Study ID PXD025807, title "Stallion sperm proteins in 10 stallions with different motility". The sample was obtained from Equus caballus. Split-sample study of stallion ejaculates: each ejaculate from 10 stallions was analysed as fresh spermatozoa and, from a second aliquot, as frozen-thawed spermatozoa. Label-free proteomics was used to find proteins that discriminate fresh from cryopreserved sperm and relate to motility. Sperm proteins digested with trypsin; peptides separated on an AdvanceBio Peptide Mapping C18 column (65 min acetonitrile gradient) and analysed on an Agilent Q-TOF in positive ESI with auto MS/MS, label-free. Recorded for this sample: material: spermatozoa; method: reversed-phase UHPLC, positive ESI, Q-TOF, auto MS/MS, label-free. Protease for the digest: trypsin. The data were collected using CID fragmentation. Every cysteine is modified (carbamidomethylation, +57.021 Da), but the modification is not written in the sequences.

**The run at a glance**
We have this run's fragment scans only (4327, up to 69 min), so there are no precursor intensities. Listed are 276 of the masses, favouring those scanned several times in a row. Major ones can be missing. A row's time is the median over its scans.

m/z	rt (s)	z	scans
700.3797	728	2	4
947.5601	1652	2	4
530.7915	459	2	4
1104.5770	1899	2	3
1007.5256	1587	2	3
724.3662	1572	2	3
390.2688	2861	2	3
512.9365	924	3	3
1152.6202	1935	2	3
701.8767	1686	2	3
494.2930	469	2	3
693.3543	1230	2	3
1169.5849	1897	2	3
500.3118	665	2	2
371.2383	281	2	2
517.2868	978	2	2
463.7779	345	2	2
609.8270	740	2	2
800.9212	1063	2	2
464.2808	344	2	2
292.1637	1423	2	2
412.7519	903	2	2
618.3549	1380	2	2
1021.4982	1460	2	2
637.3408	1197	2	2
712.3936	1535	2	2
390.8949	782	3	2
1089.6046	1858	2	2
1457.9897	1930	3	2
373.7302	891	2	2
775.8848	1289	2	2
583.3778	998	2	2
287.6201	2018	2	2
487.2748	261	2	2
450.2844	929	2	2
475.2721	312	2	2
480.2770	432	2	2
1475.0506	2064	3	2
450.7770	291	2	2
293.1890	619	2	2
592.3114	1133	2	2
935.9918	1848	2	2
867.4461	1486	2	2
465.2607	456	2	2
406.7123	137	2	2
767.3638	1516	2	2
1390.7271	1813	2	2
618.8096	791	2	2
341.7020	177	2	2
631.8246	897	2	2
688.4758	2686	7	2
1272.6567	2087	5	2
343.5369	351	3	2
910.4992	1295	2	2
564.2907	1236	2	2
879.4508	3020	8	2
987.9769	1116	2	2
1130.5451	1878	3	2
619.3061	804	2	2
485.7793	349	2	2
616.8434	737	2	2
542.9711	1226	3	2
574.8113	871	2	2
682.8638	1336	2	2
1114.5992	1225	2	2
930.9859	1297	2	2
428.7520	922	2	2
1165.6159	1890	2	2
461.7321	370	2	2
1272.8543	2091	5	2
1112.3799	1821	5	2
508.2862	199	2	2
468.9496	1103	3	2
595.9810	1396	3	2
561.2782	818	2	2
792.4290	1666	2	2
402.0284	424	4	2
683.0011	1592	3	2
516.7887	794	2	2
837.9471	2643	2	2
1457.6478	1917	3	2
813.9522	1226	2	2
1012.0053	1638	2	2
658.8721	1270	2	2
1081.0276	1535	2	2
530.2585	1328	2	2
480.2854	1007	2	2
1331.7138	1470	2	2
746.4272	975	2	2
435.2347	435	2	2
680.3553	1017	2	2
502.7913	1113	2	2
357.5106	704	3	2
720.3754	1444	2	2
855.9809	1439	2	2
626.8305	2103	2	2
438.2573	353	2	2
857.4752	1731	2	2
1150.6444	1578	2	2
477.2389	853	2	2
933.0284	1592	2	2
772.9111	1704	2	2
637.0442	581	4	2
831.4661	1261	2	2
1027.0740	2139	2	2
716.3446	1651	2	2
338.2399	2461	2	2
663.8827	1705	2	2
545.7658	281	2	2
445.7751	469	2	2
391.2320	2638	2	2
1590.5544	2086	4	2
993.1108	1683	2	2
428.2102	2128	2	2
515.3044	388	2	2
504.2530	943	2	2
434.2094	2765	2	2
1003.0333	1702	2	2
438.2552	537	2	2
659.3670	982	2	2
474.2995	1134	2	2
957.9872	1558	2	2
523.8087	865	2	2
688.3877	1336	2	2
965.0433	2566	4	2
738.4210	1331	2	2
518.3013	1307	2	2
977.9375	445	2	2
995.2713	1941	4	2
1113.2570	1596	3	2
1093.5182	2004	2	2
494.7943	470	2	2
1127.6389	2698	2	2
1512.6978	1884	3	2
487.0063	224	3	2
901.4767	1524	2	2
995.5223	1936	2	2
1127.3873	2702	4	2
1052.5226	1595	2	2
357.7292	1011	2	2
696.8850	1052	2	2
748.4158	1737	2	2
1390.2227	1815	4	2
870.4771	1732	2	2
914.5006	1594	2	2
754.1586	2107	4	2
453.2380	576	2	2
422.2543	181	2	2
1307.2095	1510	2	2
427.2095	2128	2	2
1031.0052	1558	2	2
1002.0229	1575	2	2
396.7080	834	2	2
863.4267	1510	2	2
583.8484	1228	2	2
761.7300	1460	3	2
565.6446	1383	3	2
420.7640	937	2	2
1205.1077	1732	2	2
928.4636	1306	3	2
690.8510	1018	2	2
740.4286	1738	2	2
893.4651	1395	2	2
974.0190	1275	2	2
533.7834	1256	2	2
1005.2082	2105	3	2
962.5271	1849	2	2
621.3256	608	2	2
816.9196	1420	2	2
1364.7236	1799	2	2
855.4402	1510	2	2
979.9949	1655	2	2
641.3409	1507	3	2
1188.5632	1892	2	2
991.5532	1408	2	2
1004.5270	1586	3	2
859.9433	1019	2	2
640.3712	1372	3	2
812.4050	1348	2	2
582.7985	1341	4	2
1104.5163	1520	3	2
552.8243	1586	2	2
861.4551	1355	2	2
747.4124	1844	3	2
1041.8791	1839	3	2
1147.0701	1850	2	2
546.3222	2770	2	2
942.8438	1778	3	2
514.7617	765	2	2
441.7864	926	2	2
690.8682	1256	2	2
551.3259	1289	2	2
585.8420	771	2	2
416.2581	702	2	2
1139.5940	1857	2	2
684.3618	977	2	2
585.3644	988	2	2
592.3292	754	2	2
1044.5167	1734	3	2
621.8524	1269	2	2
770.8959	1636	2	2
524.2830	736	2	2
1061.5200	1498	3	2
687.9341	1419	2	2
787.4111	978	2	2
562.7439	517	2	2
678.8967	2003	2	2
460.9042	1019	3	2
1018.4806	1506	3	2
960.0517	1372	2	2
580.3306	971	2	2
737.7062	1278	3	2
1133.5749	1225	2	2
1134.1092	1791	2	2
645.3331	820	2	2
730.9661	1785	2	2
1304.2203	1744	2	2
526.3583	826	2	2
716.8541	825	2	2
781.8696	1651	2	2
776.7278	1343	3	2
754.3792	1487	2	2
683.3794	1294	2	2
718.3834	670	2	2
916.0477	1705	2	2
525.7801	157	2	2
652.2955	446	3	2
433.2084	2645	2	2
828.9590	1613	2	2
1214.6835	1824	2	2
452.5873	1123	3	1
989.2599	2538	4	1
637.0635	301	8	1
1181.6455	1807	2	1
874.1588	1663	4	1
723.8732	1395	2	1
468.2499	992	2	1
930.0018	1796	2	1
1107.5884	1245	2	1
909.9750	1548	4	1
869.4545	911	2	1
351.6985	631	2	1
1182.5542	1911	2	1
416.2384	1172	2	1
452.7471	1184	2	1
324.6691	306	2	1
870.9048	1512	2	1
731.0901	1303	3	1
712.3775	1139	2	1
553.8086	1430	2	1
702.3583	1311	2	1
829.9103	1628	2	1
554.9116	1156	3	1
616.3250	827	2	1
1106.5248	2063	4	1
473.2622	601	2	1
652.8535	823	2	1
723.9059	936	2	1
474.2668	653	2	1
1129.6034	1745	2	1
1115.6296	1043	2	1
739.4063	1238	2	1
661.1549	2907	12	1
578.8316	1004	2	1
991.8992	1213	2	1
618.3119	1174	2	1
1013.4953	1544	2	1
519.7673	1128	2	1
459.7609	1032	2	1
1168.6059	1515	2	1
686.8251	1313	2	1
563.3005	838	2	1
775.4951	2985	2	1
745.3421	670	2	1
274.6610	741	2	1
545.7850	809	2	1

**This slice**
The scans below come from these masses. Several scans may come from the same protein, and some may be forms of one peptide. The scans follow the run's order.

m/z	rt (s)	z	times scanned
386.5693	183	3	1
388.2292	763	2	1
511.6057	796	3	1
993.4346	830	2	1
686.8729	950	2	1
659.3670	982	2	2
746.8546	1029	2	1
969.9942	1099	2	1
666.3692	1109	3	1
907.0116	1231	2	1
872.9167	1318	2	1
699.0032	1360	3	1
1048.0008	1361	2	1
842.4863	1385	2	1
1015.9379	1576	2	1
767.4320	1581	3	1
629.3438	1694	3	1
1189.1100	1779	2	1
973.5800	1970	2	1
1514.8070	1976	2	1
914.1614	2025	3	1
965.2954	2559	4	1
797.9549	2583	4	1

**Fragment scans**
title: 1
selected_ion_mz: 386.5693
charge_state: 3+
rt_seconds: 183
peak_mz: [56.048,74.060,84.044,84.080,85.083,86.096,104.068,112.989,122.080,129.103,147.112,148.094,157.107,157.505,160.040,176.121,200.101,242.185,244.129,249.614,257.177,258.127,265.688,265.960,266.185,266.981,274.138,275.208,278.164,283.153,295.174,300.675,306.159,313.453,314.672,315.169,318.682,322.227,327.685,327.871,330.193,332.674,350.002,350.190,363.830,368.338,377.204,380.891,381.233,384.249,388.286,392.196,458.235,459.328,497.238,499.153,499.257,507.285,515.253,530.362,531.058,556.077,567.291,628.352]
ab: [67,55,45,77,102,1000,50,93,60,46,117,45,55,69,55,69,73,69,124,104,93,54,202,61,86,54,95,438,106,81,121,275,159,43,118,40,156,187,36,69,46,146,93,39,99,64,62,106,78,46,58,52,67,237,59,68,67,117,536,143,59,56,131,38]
Leading candidate: TREQLAALKK
Estimated confidence: 95%
Source protein: ATPase inhibitor, mitochondrial (ATP5IF1, F6ZXT0)
Annotated peaks:
- 147.112: y1
- 74.060: y1^2
- 275.208: y2
- 388.286: y3
- 459.328: y4
- 530.362: y5
- 265.688: y5^2
- 322.227: y6^2
- 515.253: b4
- 258.127: b4^2
- 314.672: b5^2
- 350.190: b6^2
- 129.103: y1-H2O
- 257.177: y5-NH3^2
- 497.238: b4-H2O
- 249.614: b4-NH3^2
- 306.159: b5-NH3^2
- 380.891: p-NH3^3
- 242.185: LK internal
- 84.044: imm E-H2O
- 84.080: imm K-NH3
- 86.096: imm L/I

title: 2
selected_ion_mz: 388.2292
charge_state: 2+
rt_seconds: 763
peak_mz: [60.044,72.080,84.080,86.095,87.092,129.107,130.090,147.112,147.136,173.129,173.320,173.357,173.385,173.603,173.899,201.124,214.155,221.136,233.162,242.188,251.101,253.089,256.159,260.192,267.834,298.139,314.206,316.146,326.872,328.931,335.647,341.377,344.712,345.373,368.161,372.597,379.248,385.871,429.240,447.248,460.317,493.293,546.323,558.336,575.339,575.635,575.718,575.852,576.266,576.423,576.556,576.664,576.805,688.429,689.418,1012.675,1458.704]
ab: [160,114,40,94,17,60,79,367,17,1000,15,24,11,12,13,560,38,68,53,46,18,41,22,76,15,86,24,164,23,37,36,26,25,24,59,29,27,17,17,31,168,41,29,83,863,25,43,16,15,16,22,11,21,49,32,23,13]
Leading candidate: unassigned

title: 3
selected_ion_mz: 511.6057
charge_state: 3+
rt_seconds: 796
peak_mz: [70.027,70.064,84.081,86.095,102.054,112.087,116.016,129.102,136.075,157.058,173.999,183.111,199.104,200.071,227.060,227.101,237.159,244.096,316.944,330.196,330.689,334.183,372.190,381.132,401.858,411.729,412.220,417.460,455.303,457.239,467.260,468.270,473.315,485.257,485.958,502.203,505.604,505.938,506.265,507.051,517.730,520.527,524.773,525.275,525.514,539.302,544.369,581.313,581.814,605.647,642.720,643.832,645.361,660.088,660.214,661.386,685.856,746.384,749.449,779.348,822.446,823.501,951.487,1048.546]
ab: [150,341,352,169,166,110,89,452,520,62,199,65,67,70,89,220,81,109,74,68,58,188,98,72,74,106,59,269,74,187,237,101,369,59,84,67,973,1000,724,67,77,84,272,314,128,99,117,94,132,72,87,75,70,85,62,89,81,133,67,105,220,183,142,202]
Leading candidate: ENKIPEYDAGKLR
Estimated confidence: 99%
Source protein: Cylicin N-terminal domain-containing protein (LOC100062681, A0A3Q2IFN4)
Annotated peaks:
- 473.315: y4
- 237.159: y4^2
- 330.196: y6^2
- 822.446: y7
- 411.729: y7^2
- 951.487: y8
- 1048.546: y9
- 524.773: y9^2
- 581.313: y10^2
- 645.361: y11^2
- 244.096: b2
- 372.190: b3
- 467.260: b4-H2O
- 102.054: a1
- 505.604: p-H2O^3
- 505.938: p-NH3^3
- 227.101: PE internal
- 70.064: imm P
- 84.081: imm K-NH3
- 86.095: imm L/I
- 112.087: imm R-NH3
- 136.075: imm Y
- 525.275: y9^2+i
- 581.814: y10^2+i

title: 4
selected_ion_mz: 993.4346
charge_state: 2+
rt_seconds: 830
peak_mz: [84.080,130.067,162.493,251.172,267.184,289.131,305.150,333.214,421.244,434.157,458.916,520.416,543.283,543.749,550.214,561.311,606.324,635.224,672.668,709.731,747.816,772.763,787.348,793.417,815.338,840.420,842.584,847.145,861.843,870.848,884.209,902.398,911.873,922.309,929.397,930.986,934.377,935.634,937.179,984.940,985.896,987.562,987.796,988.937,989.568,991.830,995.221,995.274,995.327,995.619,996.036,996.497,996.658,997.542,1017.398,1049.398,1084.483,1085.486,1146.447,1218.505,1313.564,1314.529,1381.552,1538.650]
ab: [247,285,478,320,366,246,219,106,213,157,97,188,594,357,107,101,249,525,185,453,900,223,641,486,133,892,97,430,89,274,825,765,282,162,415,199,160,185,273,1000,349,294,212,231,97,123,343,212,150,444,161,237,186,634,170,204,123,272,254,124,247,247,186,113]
Leading candidate: KREEEDDDEAYWSSVK
Estimated confidence: 99%
Source protein: 5'-nucleotidase, cytosolic IB (NT5C1B, F7AJ59)
Annotated peaks:
- 333.214: y3
- 606.324: y5
- 840.420: y7
- 1084.483: y9
- 1314.529: y11
- 929.397: y15^2
- 543.283: b4
- 787.348: b6
- 902.398: b7
- 1017.398: b8
- 1146.447: b9
- 870.848: b14^2
- 861.843: b14-H2O^2
- 911.873: b15-NH3^2
- 984.940: p-NH3^2
- 84.080: imm K-NH3

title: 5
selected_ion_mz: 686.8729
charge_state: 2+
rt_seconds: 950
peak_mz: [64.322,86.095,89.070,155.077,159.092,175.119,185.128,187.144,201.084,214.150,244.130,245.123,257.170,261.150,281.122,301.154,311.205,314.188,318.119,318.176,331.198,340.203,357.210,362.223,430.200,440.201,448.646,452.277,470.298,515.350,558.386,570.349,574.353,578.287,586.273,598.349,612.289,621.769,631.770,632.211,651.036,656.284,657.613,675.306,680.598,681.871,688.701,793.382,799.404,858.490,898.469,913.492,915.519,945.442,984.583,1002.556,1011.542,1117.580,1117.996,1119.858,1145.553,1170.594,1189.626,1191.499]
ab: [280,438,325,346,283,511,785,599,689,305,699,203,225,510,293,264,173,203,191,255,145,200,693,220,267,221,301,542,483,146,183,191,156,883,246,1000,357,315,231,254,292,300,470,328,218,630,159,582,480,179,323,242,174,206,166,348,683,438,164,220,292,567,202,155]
Leading candidate: AIADSGANVIVTGGK
Estimated confidence: 99%
Source protein: T-complex protein 1 subunit theta (CCT8, A0A9L0T8Z9)
Annotated peaks:
- 574.353: y6
- 858.490: y9
- 915.519: y10
- 1002.556: y11
- 1117.580: y12
- 185.128: b2
- 586.273: b7
- 1011.542: b11
- 244.130: y3-NH3
- 1170.594: y13-H2O
- 86.095: imm L/I

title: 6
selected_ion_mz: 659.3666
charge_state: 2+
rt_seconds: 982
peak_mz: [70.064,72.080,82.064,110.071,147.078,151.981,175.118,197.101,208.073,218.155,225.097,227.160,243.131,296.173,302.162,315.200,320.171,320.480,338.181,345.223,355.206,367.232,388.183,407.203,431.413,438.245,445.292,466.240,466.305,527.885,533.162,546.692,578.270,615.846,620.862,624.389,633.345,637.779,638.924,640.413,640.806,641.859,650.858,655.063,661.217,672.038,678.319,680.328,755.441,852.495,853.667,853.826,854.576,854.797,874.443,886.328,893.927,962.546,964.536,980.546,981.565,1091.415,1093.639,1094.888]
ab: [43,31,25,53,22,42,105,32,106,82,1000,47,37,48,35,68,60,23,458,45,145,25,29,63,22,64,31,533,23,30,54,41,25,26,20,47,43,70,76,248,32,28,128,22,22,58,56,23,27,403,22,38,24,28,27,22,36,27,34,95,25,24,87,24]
Leading candidate: SHLQPDPVVGLR
Estimated confidence: 99%
Source protein: Sperm acrosome developmental regulator (TSC22D4, A0A3Q2GUM4)
Annotated peaks:
- 175.118: y1
- 345.223: y3
- 640.413: y6
- 755.441: y7
- 852.495: y8
- 980.546: y9
- 1093.639: y10
- 615.846: y11^2
- 225.097: b2
- 338.181: b3
- 466.240: b4
- 678.319: b6
- 388.183: b7^2
- 874.443: b8
- 962.546: y9-H2O
- 320.171: b3-H2O
- 197.101: a2
- 438.245: a4
- 650.858: p-NH3^2
- 70.064: imm P
- 72.080: imm V
- 110.071: imm H

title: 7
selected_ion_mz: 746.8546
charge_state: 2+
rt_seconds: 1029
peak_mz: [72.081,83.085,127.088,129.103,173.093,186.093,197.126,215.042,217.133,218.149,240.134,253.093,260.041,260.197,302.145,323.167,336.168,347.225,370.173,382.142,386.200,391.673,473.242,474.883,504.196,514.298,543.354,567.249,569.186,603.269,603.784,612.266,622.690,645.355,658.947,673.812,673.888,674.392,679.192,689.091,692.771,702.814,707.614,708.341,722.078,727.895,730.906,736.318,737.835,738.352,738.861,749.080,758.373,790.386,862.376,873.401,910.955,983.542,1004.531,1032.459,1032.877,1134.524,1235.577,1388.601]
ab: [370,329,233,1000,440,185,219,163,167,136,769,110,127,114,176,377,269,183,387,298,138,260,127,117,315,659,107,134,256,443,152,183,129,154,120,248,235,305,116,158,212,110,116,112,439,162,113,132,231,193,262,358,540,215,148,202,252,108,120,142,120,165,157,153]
Leading candidate: EKTNFDPAEWGAK
Estimated confidence: 99%
Source protein: Sperm surface protein Sp17 (SPA17, F6U860)
Annotated peaks:
- 218.149: y2
- 758.373: y7
- 873.401: y8
- 1134.524: y10
- 1235.577: y11
- 473.242: b4
- 1032.459: b9
- 673.812: b12^2
- 129.103: y1-H2O
- 240.134: b2-H2O
- 603.269: b5-NH3
- 738.352: p-NH3^2

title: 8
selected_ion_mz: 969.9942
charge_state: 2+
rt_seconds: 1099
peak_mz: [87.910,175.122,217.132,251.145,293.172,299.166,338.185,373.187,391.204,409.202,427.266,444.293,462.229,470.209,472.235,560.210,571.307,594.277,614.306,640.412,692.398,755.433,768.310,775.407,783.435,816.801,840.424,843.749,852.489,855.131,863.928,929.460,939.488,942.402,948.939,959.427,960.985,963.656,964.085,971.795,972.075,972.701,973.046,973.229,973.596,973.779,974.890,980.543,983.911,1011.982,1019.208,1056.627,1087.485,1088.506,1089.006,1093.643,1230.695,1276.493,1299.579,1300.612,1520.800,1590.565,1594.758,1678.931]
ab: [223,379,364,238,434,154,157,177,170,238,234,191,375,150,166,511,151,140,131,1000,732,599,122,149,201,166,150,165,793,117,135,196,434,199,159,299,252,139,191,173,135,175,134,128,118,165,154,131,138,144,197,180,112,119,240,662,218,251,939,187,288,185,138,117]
Relative to scan 6, the neutral mass is about 621.26 Da heavier. Recurring here: that scan's y1, y6, y7, y8, y9 and y10. Moved by the same mass: that scan's b3 to 959.427 (b8 here), b4 to 1087.485 (b9 here), b6 to 1299.579 (b11 here).
Leading candidate: YVQACSHLQPDPVVGLR
Estimated confidence: 99%
Source protein: Sperm acrosome developmental regulator (TSC22D4, A0A3Q2GUM4)
Annotated peaks:
- 175.122: y1
- 444.293: y4
- 640.412: y6
- 755.433: y7
- 852.489: y8
- 980.543: y9
- 1093.643: y10
- 1230.695: y11
- 391.204: b3
- 462.229: b4
- 959.427: b8
- 1087.485: b9
- 1299.579: b11
- 1594.758: b14
- 427.266: y4-NH3
- 373.187: b3-H2O
- 942.402: b8-NH3
- 960.985: p-H2O^2

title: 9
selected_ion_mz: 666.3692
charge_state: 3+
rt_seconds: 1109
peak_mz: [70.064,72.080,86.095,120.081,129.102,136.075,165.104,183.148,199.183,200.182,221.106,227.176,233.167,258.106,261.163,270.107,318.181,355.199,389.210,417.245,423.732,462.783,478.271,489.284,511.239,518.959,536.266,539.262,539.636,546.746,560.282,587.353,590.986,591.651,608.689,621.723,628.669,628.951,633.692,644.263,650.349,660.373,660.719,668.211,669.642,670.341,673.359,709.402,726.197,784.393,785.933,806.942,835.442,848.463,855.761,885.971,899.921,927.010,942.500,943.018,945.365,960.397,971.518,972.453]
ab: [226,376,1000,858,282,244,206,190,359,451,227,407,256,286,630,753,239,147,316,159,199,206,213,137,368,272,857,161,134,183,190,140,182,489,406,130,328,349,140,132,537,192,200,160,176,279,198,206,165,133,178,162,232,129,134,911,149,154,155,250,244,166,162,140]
Leading candidate: ILGSGIHSSSVLHGMVFKK
Estimated confidence: 90%
Source protein: T-complex protein 1 subunit theta (CCT8, A0A9L0T8Z9)
Annotated peaks:
- 709.402: y6
- 355.199: y6^2
- 423.732: y7^2
- 660.373: y12^2
- 885.971: y17^2
- 942.500: y18^2
- 628.669: y18^3
- 227.176: b2
- 673.359: b14^2
- 129.102: y1-H2O
- 318.181: y5-NH3^2
- 848.463: y16-H2O^2
- 199.183: a2
- 72.080: imm V
- 86.095: imm L/I
- 120.081: imm F

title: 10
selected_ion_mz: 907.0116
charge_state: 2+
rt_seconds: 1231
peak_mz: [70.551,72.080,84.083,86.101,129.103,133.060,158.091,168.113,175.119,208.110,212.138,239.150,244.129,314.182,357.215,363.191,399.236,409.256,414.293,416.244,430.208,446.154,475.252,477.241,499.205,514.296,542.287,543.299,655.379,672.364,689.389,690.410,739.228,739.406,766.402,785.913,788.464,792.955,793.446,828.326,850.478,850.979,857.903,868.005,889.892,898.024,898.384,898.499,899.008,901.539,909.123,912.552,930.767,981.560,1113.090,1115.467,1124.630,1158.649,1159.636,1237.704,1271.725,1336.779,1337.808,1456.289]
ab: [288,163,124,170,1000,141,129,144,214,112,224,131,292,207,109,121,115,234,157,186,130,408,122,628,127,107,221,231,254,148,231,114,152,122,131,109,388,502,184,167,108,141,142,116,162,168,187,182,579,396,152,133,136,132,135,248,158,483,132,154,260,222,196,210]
Leading candidate: LDKGQIQEIVLVGGSTR
Estimated confidence: 99%
Source protein: Heat shock-related 70 kDa protein 2 (HSPA2, A0A3Q2HZW1)
Annotated peaks:
- 175.119: y1
- 477.241: y5
- 689.389: y7
- 788.464: y8
- 901.539: y9
- 1158.649: y11
- 1271.725: y12
- 792.955: y15^2
- 850.478: y16^2
- 357.215: b3
- 542.287: b5
- 655.379: b6
- 1124.630: b10
- 1237.704: b11
- 1336.779: b12
- 158.091: y1-NH3
- 672.364: y7-NH3
- 766.402: b7-NH3
- 514.296: a5
- 898.024: p-H2O^2
- 898.499: p-NH3^2
- 314.182: KGQ internal
- 72.080: imm V
- 850.979: y16^2+i

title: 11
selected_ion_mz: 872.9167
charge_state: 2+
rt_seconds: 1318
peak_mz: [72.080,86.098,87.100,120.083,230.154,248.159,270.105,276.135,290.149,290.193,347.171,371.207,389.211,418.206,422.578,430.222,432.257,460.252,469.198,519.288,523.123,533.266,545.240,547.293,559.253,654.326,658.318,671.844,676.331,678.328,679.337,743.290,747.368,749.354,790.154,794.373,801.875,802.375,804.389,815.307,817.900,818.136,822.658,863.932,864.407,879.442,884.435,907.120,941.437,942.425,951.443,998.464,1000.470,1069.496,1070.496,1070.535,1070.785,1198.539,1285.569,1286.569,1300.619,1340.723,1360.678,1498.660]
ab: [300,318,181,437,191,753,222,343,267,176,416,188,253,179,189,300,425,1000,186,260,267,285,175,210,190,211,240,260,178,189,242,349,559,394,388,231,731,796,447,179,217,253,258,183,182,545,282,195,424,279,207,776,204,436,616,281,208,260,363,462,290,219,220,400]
Leading candidate: AAFGLSEAGFDTACVTK
Estimated confidence: 99%
Source protein: Succinate dehydrogenase [ubiquinone] flavoprotein subunit, mitochondrial (SDHA, A0A3Q2LMT8)
Annotated peaks:
- 248.159: y2
- 679.337: y6
- 794.373: y7
- 941.437: y8
- 998.464: y9
- 1069.496: y10
- 1198.539: y11
- 1285.569: y12
- 801.875: y15^2
- 290.149: b3
- 347.171: b4
- 460.252: b5
- 547.293: b6
- 676.331: b7
- 747.368: b8
- 804.389: b9
- 951.443: b10
- 230.154: y2-H2O
- 658.318: b7-H2O
- 432.257: a5
- 519.288: a6
- 864.407: p-NH3^2
- 276.135: AFG internal
- 72.080: imm V
- 86.098: imm L/I
- 120.083: imm F
- 802.375: y15^2+i
- 1286.569: y12+i

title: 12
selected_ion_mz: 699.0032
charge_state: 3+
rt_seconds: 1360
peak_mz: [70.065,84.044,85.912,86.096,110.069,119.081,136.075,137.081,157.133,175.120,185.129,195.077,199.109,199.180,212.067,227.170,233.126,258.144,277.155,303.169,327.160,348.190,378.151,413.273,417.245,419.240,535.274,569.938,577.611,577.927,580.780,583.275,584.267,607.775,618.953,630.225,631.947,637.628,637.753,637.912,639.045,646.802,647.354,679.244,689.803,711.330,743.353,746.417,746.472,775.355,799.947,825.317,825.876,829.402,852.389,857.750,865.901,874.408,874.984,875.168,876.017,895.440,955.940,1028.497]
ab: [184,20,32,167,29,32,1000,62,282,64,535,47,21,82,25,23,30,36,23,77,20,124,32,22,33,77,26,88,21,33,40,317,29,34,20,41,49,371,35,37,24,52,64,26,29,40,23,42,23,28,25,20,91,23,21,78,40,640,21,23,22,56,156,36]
Leading candidate: ALYPTQEDRDCVIDMLR
Estimated confidence: 99%
Source protein: 5'-nucleotidase, cytosolic IB (NT5C1B, F7AJ59)
Annotated peaks:
- 175.120: y1
- 419.240: y3
- 647.354: y5
- 746.417: y6
- 646.802: y10^2
- 711.330: y11^2
- 775.355: y12^2
- 825.876: y13^2
- 874.408: y14^2
- 583.275: y14^3
- 955.940: y15^2
- 637.628: y15^3
- 185.129: b2
- 348.190: b3
- 580.780: y9-NH3^2
- 865.901: y14-NH3^2
- 157.133: a2
- 199.109: PT internal
- 277.155: LY internal
- 70.065: imm P
- 84.044: imm E-H2O
- 86.096: imm L/I
- 136.075: imm Y

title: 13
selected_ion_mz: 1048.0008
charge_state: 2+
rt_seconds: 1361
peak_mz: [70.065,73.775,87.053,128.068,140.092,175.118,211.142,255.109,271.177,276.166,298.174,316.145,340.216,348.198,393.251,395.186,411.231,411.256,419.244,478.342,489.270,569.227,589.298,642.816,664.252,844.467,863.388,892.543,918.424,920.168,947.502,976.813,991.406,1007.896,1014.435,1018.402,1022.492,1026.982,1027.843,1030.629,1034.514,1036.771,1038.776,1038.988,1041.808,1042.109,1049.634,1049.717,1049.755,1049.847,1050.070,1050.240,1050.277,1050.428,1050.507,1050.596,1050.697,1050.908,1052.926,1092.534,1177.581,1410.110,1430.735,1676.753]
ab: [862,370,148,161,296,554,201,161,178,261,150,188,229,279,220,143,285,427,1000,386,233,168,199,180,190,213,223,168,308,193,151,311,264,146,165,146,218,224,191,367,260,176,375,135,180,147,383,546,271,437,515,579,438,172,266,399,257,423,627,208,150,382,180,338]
Same neutral mass as scan 12, in a different charge state and at about the same time. The peaks in common include that scan's b3, y1 and y3.
Leading candidate: ALYPTQEDRDCVIDMLR
Estimated confidence: 90%
Source protein: 5'-nucleotidase, cytosolic IB (NT5C1B, F7AJ59)
Annotated peaks:
- 175.118: y1
- 419.244: y3
- 1177.581: y9
- 589.298: y9^2
- 348.198: b3
- 918.424: b8
- 1676.753: b14
- 271.177: y2-NH3
- 1038.988: p-H2O^2
- 70.065: imm P

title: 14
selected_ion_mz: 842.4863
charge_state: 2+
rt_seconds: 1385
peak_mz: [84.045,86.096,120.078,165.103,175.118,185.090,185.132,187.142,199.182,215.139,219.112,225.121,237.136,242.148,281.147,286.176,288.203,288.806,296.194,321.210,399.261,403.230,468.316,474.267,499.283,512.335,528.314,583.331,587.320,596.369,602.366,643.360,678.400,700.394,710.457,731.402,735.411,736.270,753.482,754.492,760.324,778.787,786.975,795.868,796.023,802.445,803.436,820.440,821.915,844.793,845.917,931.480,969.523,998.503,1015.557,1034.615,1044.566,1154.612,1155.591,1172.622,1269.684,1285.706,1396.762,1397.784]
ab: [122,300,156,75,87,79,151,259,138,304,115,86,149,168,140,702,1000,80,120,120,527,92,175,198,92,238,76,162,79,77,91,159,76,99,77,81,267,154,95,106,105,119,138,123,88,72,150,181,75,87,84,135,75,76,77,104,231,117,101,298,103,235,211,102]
Leading candidate: TLAILQIEAEKADLR
Estimated confidence: 99%
Source protein: NADH dehydrogenase [ubiquinone] 1 beta subcomplex subunit 5, mitochondrial (NDUFB5, F7CB31)
Annotated peaks:
- 175.118: y1
- 288.203: y2
- 403.230: y3
- 474.267: y4
- 602.366: y5
- 731.402: y6
- 802.445: y7
- 931.480: y8
- 1044.566: y9
- 1172.622: y10
- 1285.706: y11
- 643.360: y11^2
- 735.411: y13^2
- 215.139: b2
- 286.176: b3
- 399.261: b4
- 512.335: b5
- 753.482: b7
- 1396.762: b13
- 1154.612: y10-H2O
- 1155.591: y10-NH3
- 187.142: a2
- 242.148: LQ internal
- 468.316: ILQI internal
- 84.045: imm E-H2O
- 86.096: imm L/I

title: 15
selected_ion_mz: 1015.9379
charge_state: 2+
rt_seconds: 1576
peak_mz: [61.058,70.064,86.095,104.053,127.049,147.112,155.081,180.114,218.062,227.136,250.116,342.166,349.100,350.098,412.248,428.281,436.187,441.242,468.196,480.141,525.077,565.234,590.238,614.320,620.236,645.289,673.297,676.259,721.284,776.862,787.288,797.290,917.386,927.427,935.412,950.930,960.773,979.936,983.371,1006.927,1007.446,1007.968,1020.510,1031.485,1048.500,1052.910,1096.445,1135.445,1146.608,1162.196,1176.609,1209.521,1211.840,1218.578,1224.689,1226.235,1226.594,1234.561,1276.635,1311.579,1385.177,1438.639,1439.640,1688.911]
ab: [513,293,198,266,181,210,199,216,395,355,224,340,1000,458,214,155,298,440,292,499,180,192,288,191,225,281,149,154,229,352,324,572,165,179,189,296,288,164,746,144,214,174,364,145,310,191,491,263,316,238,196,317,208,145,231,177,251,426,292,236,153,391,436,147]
Leading candidate: CGMMLQTLIWCSNCEK
Estimated confidence: 99%
Source protein: Izumo sperm-oocyte fusion 1 (IZUMO1, A0A3Q2KUM8)
Annotated peaks:
- 147.112: y1
- 436.187: y3
- 797.290: y6
- 983.371: y7
- 1096.445: y8
- 1209.521: y9
- 1438.639: y11
- 218.062: b2
- 349.100: b3
- 480.141: b4
- 721.284: b6
- 935.412: b8
- 1048.500: b9
- 1234.561: b10
- 620.236: y5-NH3
- 1031.485: b9-NH3
- 1006.927: p-H2O^2
- 86.095: imm L/I
- 104.053: imm M
- 1439.640: y11+i

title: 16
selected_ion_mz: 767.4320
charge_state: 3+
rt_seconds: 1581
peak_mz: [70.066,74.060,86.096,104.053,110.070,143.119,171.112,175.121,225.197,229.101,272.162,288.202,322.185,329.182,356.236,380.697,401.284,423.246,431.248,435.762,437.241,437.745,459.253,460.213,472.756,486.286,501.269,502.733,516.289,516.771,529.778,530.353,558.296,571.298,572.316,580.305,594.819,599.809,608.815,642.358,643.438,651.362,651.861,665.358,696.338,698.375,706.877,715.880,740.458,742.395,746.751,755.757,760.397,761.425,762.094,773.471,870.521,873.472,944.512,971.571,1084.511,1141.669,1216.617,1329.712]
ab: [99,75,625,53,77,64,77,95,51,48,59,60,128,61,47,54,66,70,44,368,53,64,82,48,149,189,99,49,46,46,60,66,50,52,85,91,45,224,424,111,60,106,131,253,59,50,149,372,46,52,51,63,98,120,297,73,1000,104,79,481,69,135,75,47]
Leading candidate: LAHHLGMIAGGTGITPMLQLIR
Estimated confidence: 99%
Source protein: NADH-cytochrome b5 reductase (CYB5R2, A0A9L0TM57)
Annotated peaks:
- 175.121: y1
- 288.202: y2
- 401.284: y3
- 773.471: y6
- 870.521: y7
- 435.762: y7^2
- 971.571: y8
- 486.286: y8^2
- 1141.669: y10
- 322.185: b3
- 459.253: b4
- 760.397: b7
- 380.697: b7^2
- 873.472: b8
- 437.241: b8^2
- 944.512: b9
- 472.756: b9^2
- 501.269: b10^2
- 529.778: b11^2
- 580.305: b12^2
- 1216.617: b13
- 608.815: b13^2
- 1329.712: b14
- 665.358: b14^2
- 715.880: b15^2
- 742.395: b7-H2O
- 571.298: b12-H2O^2
- 599.809: b13-H2O^2
- 706.877: b15-H2O^2
- 431.248: a4
- 761.425: p-H2O^3
- 143.119: LG-CO internal
- 171.112: LG internal
- 229.101: PM internal
- 272.162: TGI internal
- 329.182: GTGI internal
- 70.066: imm P
- 74.060: imm T
- 86.096: imm L/I
- 104.053: imm M
- 110.070: imm H

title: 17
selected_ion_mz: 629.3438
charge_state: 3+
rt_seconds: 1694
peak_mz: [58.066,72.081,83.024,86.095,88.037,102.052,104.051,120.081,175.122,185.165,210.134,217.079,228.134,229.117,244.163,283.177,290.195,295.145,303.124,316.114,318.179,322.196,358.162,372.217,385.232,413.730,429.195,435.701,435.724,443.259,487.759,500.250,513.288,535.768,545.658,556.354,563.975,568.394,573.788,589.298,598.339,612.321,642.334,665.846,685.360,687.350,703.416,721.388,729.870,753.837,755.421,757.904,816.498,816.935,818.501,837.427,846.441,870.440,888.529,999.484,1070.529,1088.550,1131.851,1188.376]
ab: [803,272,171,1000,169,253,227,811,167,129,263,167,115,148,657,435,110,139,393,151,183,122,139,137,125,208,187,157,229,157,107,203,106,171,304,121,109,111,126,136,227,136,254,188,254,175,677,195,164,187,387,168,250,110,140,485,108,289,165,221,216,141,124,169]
Leading candidate: RWGLEIDEALFLAGAPK
Estimated confidence: 99%
Source protein: 5'-nucleotidase, cytosolic IB (NT5C1B, F7AJ59)
Annotated peaks:
- 244.163: y2
- 372.217: y4
- 443.259: y5
- 556.354: y6
- 703.416: y7
- 816.498: y8
- 513.288: b4
- 642.334: b5
- 755.421: b6
- 870.440: b7
- 435.724: b7^2
- 999.484: b8
- 500.250: b8^2
- 1070.529: b9
- 535.768: b9^2
- 665.846: b11^2
- 757.904: b13^2
- 229.117: ID internal
- 316.114: DEA internal
- 358.162: EID internal
- 429.195: IDEA internal
- 86.095: imm L/I
- 120.081: imm F

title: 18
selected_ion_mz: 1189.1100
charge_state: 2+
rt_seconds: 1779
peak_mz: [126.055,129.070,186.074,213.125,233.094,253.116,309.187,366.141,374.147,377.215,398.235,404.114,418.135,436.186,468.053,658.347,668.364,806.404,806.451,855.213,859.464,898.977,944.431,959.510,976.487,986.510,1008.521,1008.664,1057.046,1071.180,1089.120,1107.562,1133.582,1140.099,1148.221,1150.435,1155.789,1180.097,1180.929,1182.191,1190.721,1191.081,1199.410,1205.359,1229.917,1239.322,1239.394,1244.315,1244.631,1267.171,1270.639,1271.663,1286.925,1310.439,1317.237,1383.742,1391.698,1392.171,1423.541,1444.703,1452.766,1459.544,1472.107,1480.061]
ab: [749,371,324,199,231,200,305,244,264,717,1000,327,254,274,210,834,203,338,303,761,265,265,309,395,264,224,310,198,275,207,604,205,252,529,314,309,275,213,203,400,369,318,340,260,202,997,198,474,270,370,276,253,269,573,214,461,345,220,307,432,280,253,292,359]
Leading candidate: TMLDLYASVIHFQSLPGVETR
Estimated confidence: 90%
Source protein: Isopropylmalate dehydrogenase-like domain-containing protein (LOC102148971, A0A9L0TBQ5)
Annotated peaks:
- 658.347: y6
- 986.510: y9
- 1133.582: y10
- 1270.639: y11
- 1383.742: y12
- 233.094: b2
- 1107.562: b10
- 1244.631: b11
- 1391.698: b12
- 976.487: b9-H2O
- 1180.097: p-H2O^2

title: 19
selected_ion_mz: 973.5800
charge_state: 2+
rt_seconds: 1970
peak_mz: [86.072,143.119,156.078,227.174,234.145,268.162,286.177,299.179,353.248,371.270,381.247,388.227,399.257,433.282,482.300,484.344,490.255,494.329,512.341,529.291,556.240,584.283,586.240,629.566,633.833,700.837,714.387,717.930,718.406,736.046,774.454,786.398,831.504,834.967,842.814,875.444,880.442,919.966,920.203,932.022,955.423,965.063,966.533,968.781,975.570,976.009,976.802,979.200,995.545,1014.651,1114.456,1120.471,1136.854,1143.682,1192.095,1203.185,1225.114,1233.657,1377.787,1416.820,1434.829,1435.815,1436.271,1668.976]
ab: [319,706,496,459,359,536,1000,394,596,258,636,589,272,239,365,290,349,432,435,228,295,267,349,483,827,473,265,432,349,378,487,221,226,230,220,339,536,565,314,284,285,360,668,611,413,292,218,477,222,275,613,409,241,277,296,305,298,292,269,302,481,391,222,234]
Leading candidate: ALTIIGAYEIIDKITALK
Estimated confidence: 90%
Source protein: Leucine-rich repeat and death domain-containing protein 1 (LRRD1, F7C2M4)
Annotated peaks:
- 1014.651: y9
- 1143.682: y10
- 1377.787: y12
- 1434.829: y13
- 774.454: y14^2
- 286.177: b3
- 399.257: b4
- 512.341: b5
- 1416.820: y13-H2O
- 268.162: b3-H2O
- 381.247: b4-H2O
- 494.329: b5-H2O
- 1668.976: b16-H2O
- 834.967: b16-H2O^2
- 484.344: a5
- 965.063: p-NH3^2

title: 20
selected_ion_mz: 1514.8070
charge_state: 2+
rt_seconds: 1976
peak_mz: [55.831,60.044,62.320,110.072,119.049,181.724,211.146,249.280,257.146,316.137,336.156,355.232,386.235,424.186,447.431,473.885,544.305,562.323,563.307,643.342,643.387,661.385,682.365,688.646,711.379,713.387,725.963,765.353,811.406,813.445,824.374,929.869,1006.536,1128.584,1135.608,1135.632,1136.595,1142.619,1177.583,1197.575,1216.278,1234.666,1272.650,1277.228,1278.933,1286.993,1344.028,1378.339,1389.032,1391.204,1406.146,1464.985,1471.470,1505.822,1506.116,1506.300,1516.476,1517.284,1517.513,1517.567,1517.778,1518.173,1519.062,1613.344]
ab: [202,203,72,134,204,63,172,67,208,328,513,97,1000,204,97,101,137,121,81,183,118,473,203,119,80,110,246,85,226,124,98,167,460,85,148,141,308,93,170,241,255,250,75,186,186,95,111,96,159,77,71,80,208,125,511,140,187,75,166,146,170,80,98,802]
Leading candidate: STFILVCGPLALIQTAAHPNLETLGYTK
Estimated confidence: 90%
Source protein: NADH-cytochrome b5 reductase (CYB5R2, A0A9L0TM57)
Annotated peaks:
- 682.365: y6
- 811.406: y7
- 1135.608: y10
- 1272.650: y11
- 336.156: b3
- 562.323: b5
- 661.385: b6
- 1391.204: b26^2
- 563.307: y5-H2O
- 544.305: b5-H2O
- 643.387: b6-H2O
- 60.044: a1
- 1505.822: p-H2O^2
- 1506.300: p-NH3^2
- 355.232: LIQ internal
- 110.072: imm H

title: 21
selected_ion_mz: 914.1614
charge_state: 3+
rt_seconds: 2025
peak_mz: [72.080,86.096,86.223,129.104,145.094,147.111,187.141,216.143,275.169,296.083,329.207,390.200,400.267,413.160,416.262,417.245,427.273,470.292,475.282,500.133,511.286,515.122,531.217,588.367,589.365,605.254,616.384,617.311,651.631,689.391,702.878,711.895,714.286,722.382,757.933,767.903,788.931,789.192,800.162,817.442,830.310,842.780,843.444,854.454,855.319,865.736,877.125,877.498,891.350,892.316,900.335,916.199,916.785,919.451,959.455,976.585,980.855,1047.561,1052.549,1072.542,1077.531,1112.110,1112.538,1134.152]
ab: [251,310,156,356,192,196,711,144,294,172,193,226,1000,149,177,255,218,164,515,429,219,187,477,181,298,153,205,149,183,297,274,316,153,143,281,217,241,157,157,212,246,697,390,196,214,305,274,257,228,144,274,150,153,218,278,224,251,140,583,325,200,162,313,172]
Leading candidate: ITESDVKGELFVKELFWMLSLQK
Estimated confidence: 90%
Source protein: Izumo sperm-oocyte fusion 1 (IZUMO1, A0A3Q2KUM8)
Annotated peaks:
- 147.111: y1
- 275.169: y2
- 475.282: y4
- 588.367: y5
- 1052.549: y8
- 711.895: y11^2
- 959.455: b9
- 1072.542: b10
- 702.878: y11-H2O^2
- 187.141: a2
- 390.200: ELF internal
- 470.292: VKEL internal
- 72.080: imm V
- 86.096: imm L/I

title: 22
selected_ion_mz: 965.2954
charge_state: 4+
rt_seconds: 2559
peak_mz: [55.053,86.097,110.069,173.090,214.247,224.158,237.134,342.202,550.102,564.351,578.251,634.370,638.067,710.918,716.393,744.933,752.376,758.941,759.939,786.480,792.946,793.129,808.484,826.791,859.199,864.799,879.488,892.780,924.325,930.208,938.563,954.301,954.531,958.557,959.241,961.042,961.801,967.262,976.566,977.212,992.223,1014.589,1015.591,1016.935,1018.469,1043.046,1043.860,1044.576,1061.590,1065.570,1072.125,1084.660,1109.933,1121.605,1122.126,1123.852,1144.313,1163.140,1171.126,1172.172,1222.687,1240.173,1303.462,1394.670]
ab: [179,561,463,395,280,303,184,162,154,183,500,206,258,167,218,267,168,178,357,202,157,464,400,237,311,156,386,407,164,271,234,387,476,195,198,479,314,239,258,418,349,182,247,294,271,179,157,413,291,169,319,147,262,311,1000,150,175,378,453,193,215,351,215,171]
Leading candidate: no confident match

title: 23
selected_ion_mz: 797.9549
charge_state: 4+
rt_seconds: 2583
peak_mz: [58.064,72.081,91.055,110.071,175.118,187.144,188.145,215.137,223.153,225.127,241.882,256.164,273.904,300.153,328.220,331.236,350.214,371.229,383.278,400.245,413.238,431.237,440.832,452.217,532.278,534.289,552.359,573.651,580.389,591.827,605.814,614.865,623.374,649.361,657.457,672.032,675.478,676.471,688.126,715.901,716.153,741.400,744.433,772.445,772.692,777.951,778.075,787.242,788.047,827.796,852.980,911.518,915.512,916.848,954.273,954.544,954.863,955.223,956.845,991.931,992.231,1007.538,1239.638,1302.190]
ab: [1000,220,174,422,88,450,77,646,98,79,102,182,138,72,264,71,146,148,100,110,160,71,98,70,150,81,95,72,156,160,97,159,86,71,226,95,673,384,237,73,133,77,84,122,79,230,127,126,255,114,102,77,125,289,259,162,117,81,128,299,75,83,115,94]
Leading candidate: TLLLGVLHVLDALLVHIEGHLQ[+0.9840]SLATQQR
Estimated confidence: 35%
Close rivals: TLLLGVLHVLDALLVHIEGHLQSLATQQR picked at isotope +1 15%; anything else 50%
A deamidated peptide is hard to tell from a heavier isotope of the unmodified one.
Source protein: Transmembrane protein 89 (A0A9L0SYS4), if the peptide is right
Annotated peaks for the first candidate:
- 175.118: y1
- 431.237: y3
- 532.278: y4
- 1239.638: y11
- 741.400: y13^2
- 916.848: y25^3
- 954.544: y26^3
- 716.153: y26^4
- 992.231: y27^3
- 772.692: y28^4
- 215.137: b2
- 328.220: b3
- 623.374: b12^2
- 187.144: a2
- 300.153: LDA internal
- 413.238: LDAL internal
- 72.081: imm V
- 110.071: imm H
- 188.145: a2+i

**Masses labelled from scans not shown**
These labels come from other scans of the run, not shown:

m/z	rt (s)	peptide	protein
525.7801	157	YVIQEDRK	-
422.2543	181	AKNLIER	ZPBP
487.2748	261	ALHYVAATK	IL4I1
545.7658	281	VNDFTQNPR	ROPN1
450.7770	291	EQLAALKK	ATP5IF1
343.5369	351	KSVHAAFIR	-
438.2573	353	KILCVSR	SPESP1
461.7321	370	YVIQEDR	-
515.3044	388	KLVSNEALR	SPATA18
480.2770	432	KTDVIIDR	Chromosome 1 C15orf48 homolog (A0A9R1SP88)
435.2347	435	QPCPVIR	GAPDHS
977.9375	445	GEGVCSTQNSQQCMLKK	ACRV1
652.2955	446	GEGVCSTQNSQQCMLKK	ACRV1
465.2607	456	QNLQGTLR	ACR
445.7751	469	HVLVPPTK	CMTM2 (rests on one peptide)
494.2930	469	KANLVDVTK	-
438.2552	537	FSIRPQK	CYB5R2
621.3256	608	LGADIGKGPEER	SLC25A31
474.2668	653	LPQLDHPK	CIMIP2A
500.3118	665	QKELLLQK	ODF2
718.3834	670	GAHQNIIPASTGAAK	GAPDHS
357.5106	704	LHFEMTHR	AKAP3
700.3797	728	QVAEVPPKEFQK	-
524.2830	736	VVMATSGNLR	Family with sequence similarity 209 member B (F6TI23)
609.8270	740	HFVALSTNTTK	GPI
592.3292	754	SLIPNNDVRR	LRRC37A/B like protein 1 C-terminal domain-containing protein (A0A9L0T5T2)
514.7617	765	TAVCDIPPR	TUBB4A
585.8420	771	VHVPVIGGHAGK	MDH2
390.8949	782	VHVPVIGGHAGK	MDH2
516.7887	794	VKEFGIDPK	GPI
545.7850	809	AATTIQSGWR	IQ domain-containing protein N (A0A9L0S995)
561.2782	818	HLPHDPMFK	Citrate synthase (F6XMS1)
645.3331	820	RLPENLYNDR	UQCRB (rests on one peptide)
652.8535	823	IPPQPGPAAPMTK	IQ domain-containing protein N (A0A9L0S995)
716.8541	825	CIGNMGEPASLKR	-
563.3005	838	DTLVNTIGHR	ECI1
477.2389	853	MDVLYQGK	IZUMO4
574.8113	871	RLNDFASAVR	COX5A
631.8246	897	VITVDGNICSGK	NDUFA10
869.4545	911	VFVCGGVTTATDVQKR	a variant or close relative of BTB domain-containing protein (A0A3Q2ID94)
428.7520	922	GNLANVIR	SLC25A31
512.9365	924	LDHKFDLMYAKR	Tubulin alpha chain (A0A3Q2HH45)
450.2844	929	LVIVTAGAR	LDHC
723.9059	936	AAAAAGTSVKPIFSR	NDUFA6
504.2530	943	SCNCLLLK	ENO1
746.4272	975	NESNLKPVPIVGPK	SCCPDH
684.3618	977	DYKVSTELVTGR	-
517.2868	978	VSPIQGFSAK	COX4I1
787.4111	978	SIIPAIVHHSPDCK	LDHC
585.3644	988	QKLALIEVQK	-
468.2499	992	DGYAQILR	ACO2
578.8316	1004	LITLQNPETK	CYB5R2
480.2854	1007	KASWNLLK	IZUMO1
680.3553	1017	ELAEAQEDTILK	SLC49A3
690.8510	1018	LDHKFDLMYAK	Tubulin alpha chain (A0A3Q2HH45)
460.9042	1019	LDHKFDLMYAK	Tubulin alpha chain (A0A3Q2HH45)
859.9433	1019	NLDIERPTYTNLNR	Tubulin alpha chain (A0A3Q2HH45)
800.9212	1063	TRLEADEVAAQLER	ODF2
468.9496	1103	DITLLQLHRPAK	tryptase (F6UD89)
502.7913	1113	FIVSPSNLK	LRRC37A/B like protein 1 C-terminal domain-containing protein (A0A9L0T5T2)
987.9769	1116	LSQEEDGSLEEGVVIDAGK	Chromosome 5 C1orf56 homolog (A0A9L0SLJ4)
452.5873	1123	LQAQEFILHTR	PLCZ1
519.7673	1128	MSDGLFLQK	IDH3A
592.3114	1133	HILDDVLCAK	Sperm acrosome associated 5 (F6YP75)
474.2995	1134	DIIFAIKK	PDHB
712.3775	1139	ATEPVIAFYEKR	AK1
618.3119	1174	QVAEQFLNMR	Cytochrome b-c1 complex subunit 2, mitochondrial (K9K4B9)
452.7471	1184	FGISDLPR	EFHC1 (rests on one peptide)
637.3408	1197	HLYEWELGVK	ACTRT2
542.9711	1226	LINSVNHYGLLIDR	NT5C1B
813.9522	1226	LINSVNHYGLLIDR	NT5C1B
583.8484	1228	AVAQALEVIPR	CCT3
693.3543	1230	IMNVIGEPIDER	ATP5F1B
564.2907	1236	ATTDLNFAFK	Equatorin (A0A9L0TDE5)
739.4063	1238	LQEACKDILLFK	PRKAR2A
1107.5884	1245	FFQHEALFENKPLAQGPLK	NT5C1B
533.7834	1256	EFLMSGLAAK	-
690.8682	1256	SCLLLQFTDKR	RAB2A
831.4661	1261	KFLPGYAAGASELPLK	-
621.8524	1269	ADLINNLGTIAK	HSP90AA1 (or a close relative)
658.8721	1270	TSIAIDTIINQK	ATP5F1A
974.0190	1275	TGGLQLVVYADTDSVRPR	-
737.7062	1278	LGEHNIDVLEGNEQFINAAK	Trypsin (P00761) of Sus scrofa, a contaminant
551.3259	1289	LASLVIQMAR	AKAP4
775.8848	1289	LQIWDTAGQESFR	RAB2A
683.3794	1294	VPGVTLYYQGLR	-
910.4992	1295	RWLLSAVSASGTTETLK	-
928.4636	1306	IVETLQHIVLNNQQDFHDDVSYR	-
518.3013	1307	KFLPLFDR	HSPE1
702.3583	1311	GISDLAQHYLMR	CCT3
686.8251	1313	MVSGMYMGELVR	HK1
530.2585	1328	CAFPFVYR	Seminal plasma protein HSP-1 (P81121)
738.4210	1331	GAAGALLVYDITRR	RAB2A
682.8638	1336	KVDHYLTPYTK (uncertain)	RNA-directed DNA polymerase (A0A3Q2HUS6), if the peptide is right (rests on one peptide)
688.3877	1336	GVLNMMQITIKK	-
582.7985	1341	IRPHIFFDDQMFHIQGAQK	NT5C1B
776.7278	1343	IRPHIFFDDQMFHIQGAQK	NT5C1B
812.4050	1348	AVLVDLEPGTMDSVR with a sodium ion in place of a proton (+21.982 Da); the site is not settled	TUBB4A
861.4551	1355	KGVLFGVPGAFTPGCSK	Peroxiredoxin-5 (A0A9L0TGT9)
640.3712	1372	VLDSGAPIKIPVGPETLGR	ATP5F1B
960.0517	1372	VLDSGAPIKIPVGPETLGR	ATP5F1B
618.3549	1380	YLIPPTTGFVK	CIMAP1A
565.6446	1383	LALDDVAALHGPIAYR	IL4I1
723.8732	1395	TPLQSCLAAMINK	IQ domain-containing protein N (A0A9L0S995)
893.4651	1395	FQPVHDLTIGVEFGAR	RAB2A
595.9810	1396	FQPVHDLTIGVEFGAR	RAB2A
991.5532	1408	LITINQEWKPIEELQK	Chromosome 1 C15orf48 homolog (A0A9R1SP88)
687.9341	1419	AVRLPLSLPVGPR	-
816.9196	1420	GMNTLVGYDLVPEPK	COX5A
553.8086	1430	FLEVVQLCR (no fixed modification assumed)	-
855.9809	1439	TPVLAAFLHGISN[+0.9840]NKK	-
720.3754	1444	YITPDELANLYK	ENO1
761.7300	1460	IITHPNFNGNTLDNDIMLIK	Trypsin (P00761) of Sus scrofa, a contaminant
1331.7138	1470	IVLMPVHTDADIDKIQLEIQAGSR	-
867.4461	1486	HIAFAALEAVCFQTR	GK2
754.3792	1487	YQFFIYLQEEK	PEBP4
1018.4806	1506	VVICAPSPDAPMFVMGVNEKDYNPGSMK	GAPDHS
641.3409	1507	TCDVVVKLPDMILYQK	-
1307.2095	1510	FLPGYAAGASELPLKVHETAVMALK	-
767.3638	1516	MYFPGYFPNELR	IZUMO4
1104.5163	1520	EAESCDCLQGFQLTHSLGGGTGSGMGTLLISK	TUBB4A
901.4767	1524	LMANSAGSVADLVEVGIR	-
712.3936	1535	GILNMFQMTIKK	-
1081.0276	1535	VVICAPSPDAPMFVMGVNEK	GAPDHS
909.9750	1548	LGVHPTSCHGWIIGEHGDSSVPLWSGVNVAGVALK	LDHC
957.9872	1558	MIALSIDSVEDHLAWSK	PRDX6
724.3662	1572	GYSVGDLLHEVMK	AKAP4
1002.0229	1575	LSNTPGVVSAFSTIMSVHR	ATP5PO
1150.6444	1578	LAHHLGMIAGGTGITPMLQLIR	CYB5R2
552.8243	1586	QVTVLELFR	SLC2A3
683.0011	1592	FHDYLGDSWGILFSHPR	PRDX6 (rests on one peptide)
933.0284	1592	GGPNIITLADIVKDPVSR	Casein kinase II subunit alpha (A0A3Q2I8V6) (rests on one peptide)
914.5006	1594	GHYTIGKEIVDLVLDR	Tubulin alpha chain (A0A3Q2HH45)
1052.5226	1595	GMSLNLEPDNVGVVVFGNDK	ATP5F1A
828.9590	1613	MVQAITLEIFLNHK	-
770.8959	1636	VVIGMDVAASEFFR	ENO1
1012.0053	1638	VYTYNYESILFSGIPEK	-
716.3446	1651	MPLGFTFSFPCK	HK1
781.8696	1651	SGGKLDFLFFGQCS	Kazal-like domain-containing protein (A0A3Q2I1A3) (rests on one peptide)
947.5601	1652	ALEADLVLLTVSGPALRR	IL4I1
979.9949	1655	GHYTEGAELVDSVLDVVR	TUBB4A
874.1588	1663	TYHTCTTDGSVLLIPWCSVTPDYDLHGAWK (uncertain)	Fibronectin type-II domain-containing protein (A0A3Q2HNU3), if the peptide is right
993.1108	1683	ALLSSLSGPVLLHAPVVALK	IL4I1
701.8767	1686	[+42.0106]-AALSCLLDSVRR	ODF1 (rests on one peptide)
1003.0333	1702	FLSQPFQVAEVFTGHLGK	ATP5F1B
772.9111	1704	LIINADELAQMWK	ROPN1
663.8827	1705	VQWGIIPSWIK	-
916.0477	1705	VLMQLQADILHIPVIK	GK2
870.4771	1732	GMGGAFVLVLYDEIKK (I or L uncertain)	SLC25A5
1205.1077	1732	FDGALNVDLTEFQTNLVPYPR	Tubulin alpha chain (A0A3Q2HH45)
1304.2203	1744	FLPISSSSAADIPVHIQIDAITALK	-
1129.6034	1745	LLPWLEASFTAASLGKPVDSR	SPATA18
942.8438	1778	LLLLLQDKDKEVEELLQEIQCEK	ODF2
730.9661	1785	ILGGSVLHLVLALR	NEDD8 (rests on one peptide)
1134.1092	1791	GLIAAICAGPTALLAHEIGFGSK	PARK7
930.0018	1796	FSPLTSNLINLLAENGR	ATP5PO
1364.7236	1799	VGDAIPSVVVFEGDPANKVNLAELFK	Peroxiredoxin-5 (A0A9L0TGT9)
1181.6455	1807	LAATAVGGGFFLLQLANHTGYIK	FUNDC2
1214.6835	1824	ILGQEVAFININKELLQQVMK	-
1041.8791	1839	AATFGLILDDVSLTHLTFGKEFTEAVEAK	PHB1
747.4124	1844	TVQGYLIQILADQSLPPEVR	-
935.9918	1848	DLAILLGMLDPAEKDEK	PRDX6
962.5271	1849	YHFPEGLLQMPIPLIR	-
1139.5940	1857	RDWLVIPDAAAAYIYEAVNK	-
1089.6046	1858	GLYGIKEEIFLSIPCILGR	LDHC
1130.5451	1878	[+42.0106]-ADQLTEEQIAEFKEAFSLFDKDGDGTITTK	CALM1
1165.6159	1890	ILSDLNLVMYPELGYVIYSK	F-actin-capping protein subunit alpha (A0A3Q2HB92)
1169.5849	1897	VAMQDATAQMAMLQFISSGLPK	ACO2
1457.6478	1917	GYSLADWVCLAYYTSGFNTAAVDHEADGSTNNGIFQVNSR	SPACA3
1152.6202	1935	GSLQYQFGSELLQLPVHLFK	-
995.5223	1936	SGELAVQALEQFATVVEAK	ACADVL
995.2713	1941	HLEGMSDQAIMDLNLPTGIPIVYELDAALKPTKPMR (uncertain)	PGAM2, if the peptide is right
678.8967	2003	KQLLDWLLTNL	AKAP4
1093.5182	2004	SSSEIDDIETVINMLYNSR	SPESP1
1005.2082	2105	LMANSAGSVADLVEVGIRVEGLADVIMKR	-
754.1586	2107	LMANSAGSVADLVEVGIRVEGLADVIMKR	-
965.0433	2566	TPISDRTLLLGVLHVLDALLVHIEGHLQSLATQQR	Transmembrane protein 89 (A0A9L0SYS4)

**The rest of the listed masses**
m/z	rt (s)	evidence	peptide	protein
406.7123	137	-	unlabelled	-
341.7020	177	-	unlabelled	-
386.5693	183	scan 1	TREQLAALKK	ATP5IF1
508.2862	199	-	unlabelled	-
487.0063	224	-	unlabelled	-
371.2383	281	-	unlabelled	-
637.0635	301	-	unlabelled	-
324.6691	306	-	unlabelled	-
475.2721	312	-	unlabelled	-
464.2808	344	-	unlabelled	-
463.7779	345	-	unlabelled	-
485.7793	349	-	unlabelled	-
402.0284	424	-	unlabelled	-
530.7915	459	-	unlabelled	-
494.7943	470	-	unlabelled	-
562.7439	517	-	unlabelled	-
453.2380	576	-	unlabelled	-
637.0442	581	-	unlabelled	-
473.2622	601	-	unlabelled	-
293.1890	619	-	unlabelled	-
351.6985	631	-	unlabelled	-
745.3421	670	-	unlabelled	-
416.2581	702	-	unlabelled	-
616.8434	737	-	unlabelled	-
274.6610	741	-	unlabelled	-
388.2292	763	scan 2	unlabelled	-
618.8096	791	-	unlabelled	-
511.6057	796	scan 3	ENKIPEYDAGKLR	Cylicin N-terminal domain-containing protein (A0A3Q2IFN4)
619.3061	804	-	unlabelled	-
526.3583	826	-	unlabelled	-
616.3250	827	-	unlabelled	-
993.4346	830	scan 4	KREEEDDDEAYWSSVK	NT5C1B
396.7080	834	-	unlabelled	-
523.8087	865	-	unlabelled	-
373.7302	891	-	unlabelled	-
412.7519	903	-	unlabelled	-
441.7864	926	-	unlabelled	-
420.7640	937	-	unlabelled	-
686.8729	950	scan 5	AIADSGANVIVTGGK	CCT8
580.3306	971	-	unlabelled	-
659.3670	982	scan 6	SHLQPDPVVGLR	TSC22D4
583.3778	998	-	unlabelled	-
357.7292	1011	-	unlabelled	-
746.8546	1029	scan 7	EKTNFDPAEWGAK	SPA17
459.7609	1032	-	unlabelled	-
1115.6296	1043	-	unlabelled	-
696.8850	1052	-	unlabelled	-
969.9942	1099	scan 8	YVQACSHLQPDPVVGLR	TSC22D4
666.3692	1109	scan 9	ILGSGIHSSSVLHGMVFKK	CCT8
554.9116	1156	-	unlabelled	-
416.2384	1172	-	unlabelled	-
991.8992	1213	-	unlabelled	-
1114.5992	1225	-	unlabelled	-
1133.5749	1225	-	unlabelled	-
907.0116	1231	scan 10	LDKGQIQEIVLVGGSTR	HSPA2
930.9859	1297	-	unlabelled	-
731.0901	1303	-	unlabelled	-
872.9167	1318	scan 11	AAFGLSEAGFDTACVTK	SDHA
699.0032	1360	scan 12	ALYPTQEDRDCVIDMLR	NT5C1B
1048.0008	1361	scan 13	ALYPTQEDRDCVIDMLR	NT5C1B
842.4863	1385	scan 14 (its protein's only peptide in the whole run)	TLAILQIEAEKADLR	NDUFB5 (rests on one peptide)
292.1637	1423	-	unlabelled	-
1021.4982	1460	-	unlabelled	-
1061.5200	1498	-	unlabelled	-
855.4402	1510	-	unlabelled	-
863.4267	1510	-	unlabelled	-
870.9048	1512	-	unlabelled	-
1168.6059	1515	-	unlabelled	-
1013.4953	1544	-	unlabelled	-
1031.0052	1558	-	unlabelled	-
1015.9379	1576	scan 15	CGMMLQTLIWCSNCEK	IZUMO1
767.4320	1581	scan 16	LAHHLGMIAGGTGITPMLQLIR	CYB5R2
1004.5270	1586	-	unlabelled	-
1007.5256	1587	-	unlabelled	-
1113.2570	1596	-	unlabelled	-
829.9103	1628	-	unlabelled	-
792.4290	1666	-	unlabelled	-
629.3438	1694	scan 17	RWGLEIDEALFLAGAPK	NT5C1B
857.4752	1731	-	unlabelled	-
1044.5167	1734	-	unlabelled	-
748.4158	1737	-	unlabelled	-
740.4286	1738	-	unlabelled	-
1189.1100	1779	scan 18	TMLDLYASVIHFQSLPGVETR	Isopropylmalate dehydrogenase-like domain-containing protein (A0A9L0TBQ5)
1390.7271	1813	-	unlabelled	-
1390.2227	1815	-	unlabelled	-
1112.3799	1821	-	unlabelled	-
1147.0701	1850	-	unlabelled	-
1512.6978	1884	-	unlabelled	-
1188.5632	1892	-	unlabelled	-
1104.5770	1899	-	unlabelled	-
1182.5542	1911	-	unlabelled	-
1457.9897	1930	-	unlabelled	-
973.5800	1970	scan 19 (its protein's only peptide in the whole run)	ALTIIGAYEIIDKITALK	LRRD1 (rests on one peptide)
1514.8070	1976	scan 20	STFILVCGPLALIQTAAHPNLETLGYTK	CYB5R2
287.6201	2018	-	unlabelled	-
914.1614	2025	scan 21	ITESDVKGELFVKELFWMLSLQK	IZUMO1
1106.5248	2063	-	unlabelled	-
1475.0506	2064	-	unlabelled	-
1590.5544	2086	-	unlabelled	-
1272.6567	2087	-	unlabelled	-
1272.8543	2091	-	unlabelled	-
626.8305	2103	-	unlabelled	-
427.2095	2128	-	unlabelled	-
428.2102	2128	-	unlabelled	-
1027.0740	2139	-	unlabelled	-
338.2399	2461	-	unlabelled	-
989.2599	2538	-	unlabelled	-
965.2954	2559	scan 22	unlabelled	-
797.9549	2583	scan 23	TLLLGVLHVLDALLVHIEGHLQ[+0.9840]SLATQQR (only a guess)	Transmembrane protein 89 (A0A9L0SYS4), if the peptide is right
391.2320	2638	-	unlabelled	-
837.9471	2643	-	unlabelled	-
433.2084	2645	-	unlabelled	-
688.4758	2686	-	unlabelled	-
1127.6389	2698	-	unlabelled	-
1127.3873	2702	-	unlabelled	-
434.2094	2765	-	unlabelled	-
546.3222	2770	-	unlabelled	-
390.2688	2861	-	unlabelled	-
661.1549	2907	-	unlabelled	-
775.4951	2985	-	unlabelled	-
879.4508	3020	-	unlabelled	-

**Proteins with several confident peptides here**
- Scans 4, 12, 13 and 17: 3 peptides of 5'-nucleotidase, cytosolic IB (NT5C1B, F7AJ59). These scans cover residues 250-282 and 549-565 of its 608 residues.
- Scans 5 and 9: 2 peptides of T-complex protein 1 subunit theta (CCT8, A0A9L0T8Z9). These scans cover residues 207-225 and 282-296 of its 627 residues.
- Scans 6 and 8: 2 peptides of Sperm acrosome developmental regulator (TSC22D4, A0A3Q2GUM4). These scans cover residues 181-197 of its 204 residues.
- Scans 15 and 21: 2 peptides of Izumo sperm-oocyte fusion 1 (IZUMO1, A0A3Q2KUM8). These scans cover residues 97-119 and 139-154 of its 358 residues.
- Scans 16 and 20: 2 peptides of NADH-cytochrome b5 reductase (CYB5R2, A0A9L0TM57). These scans cover residues 175-196 and 272-299 of its 305 residues.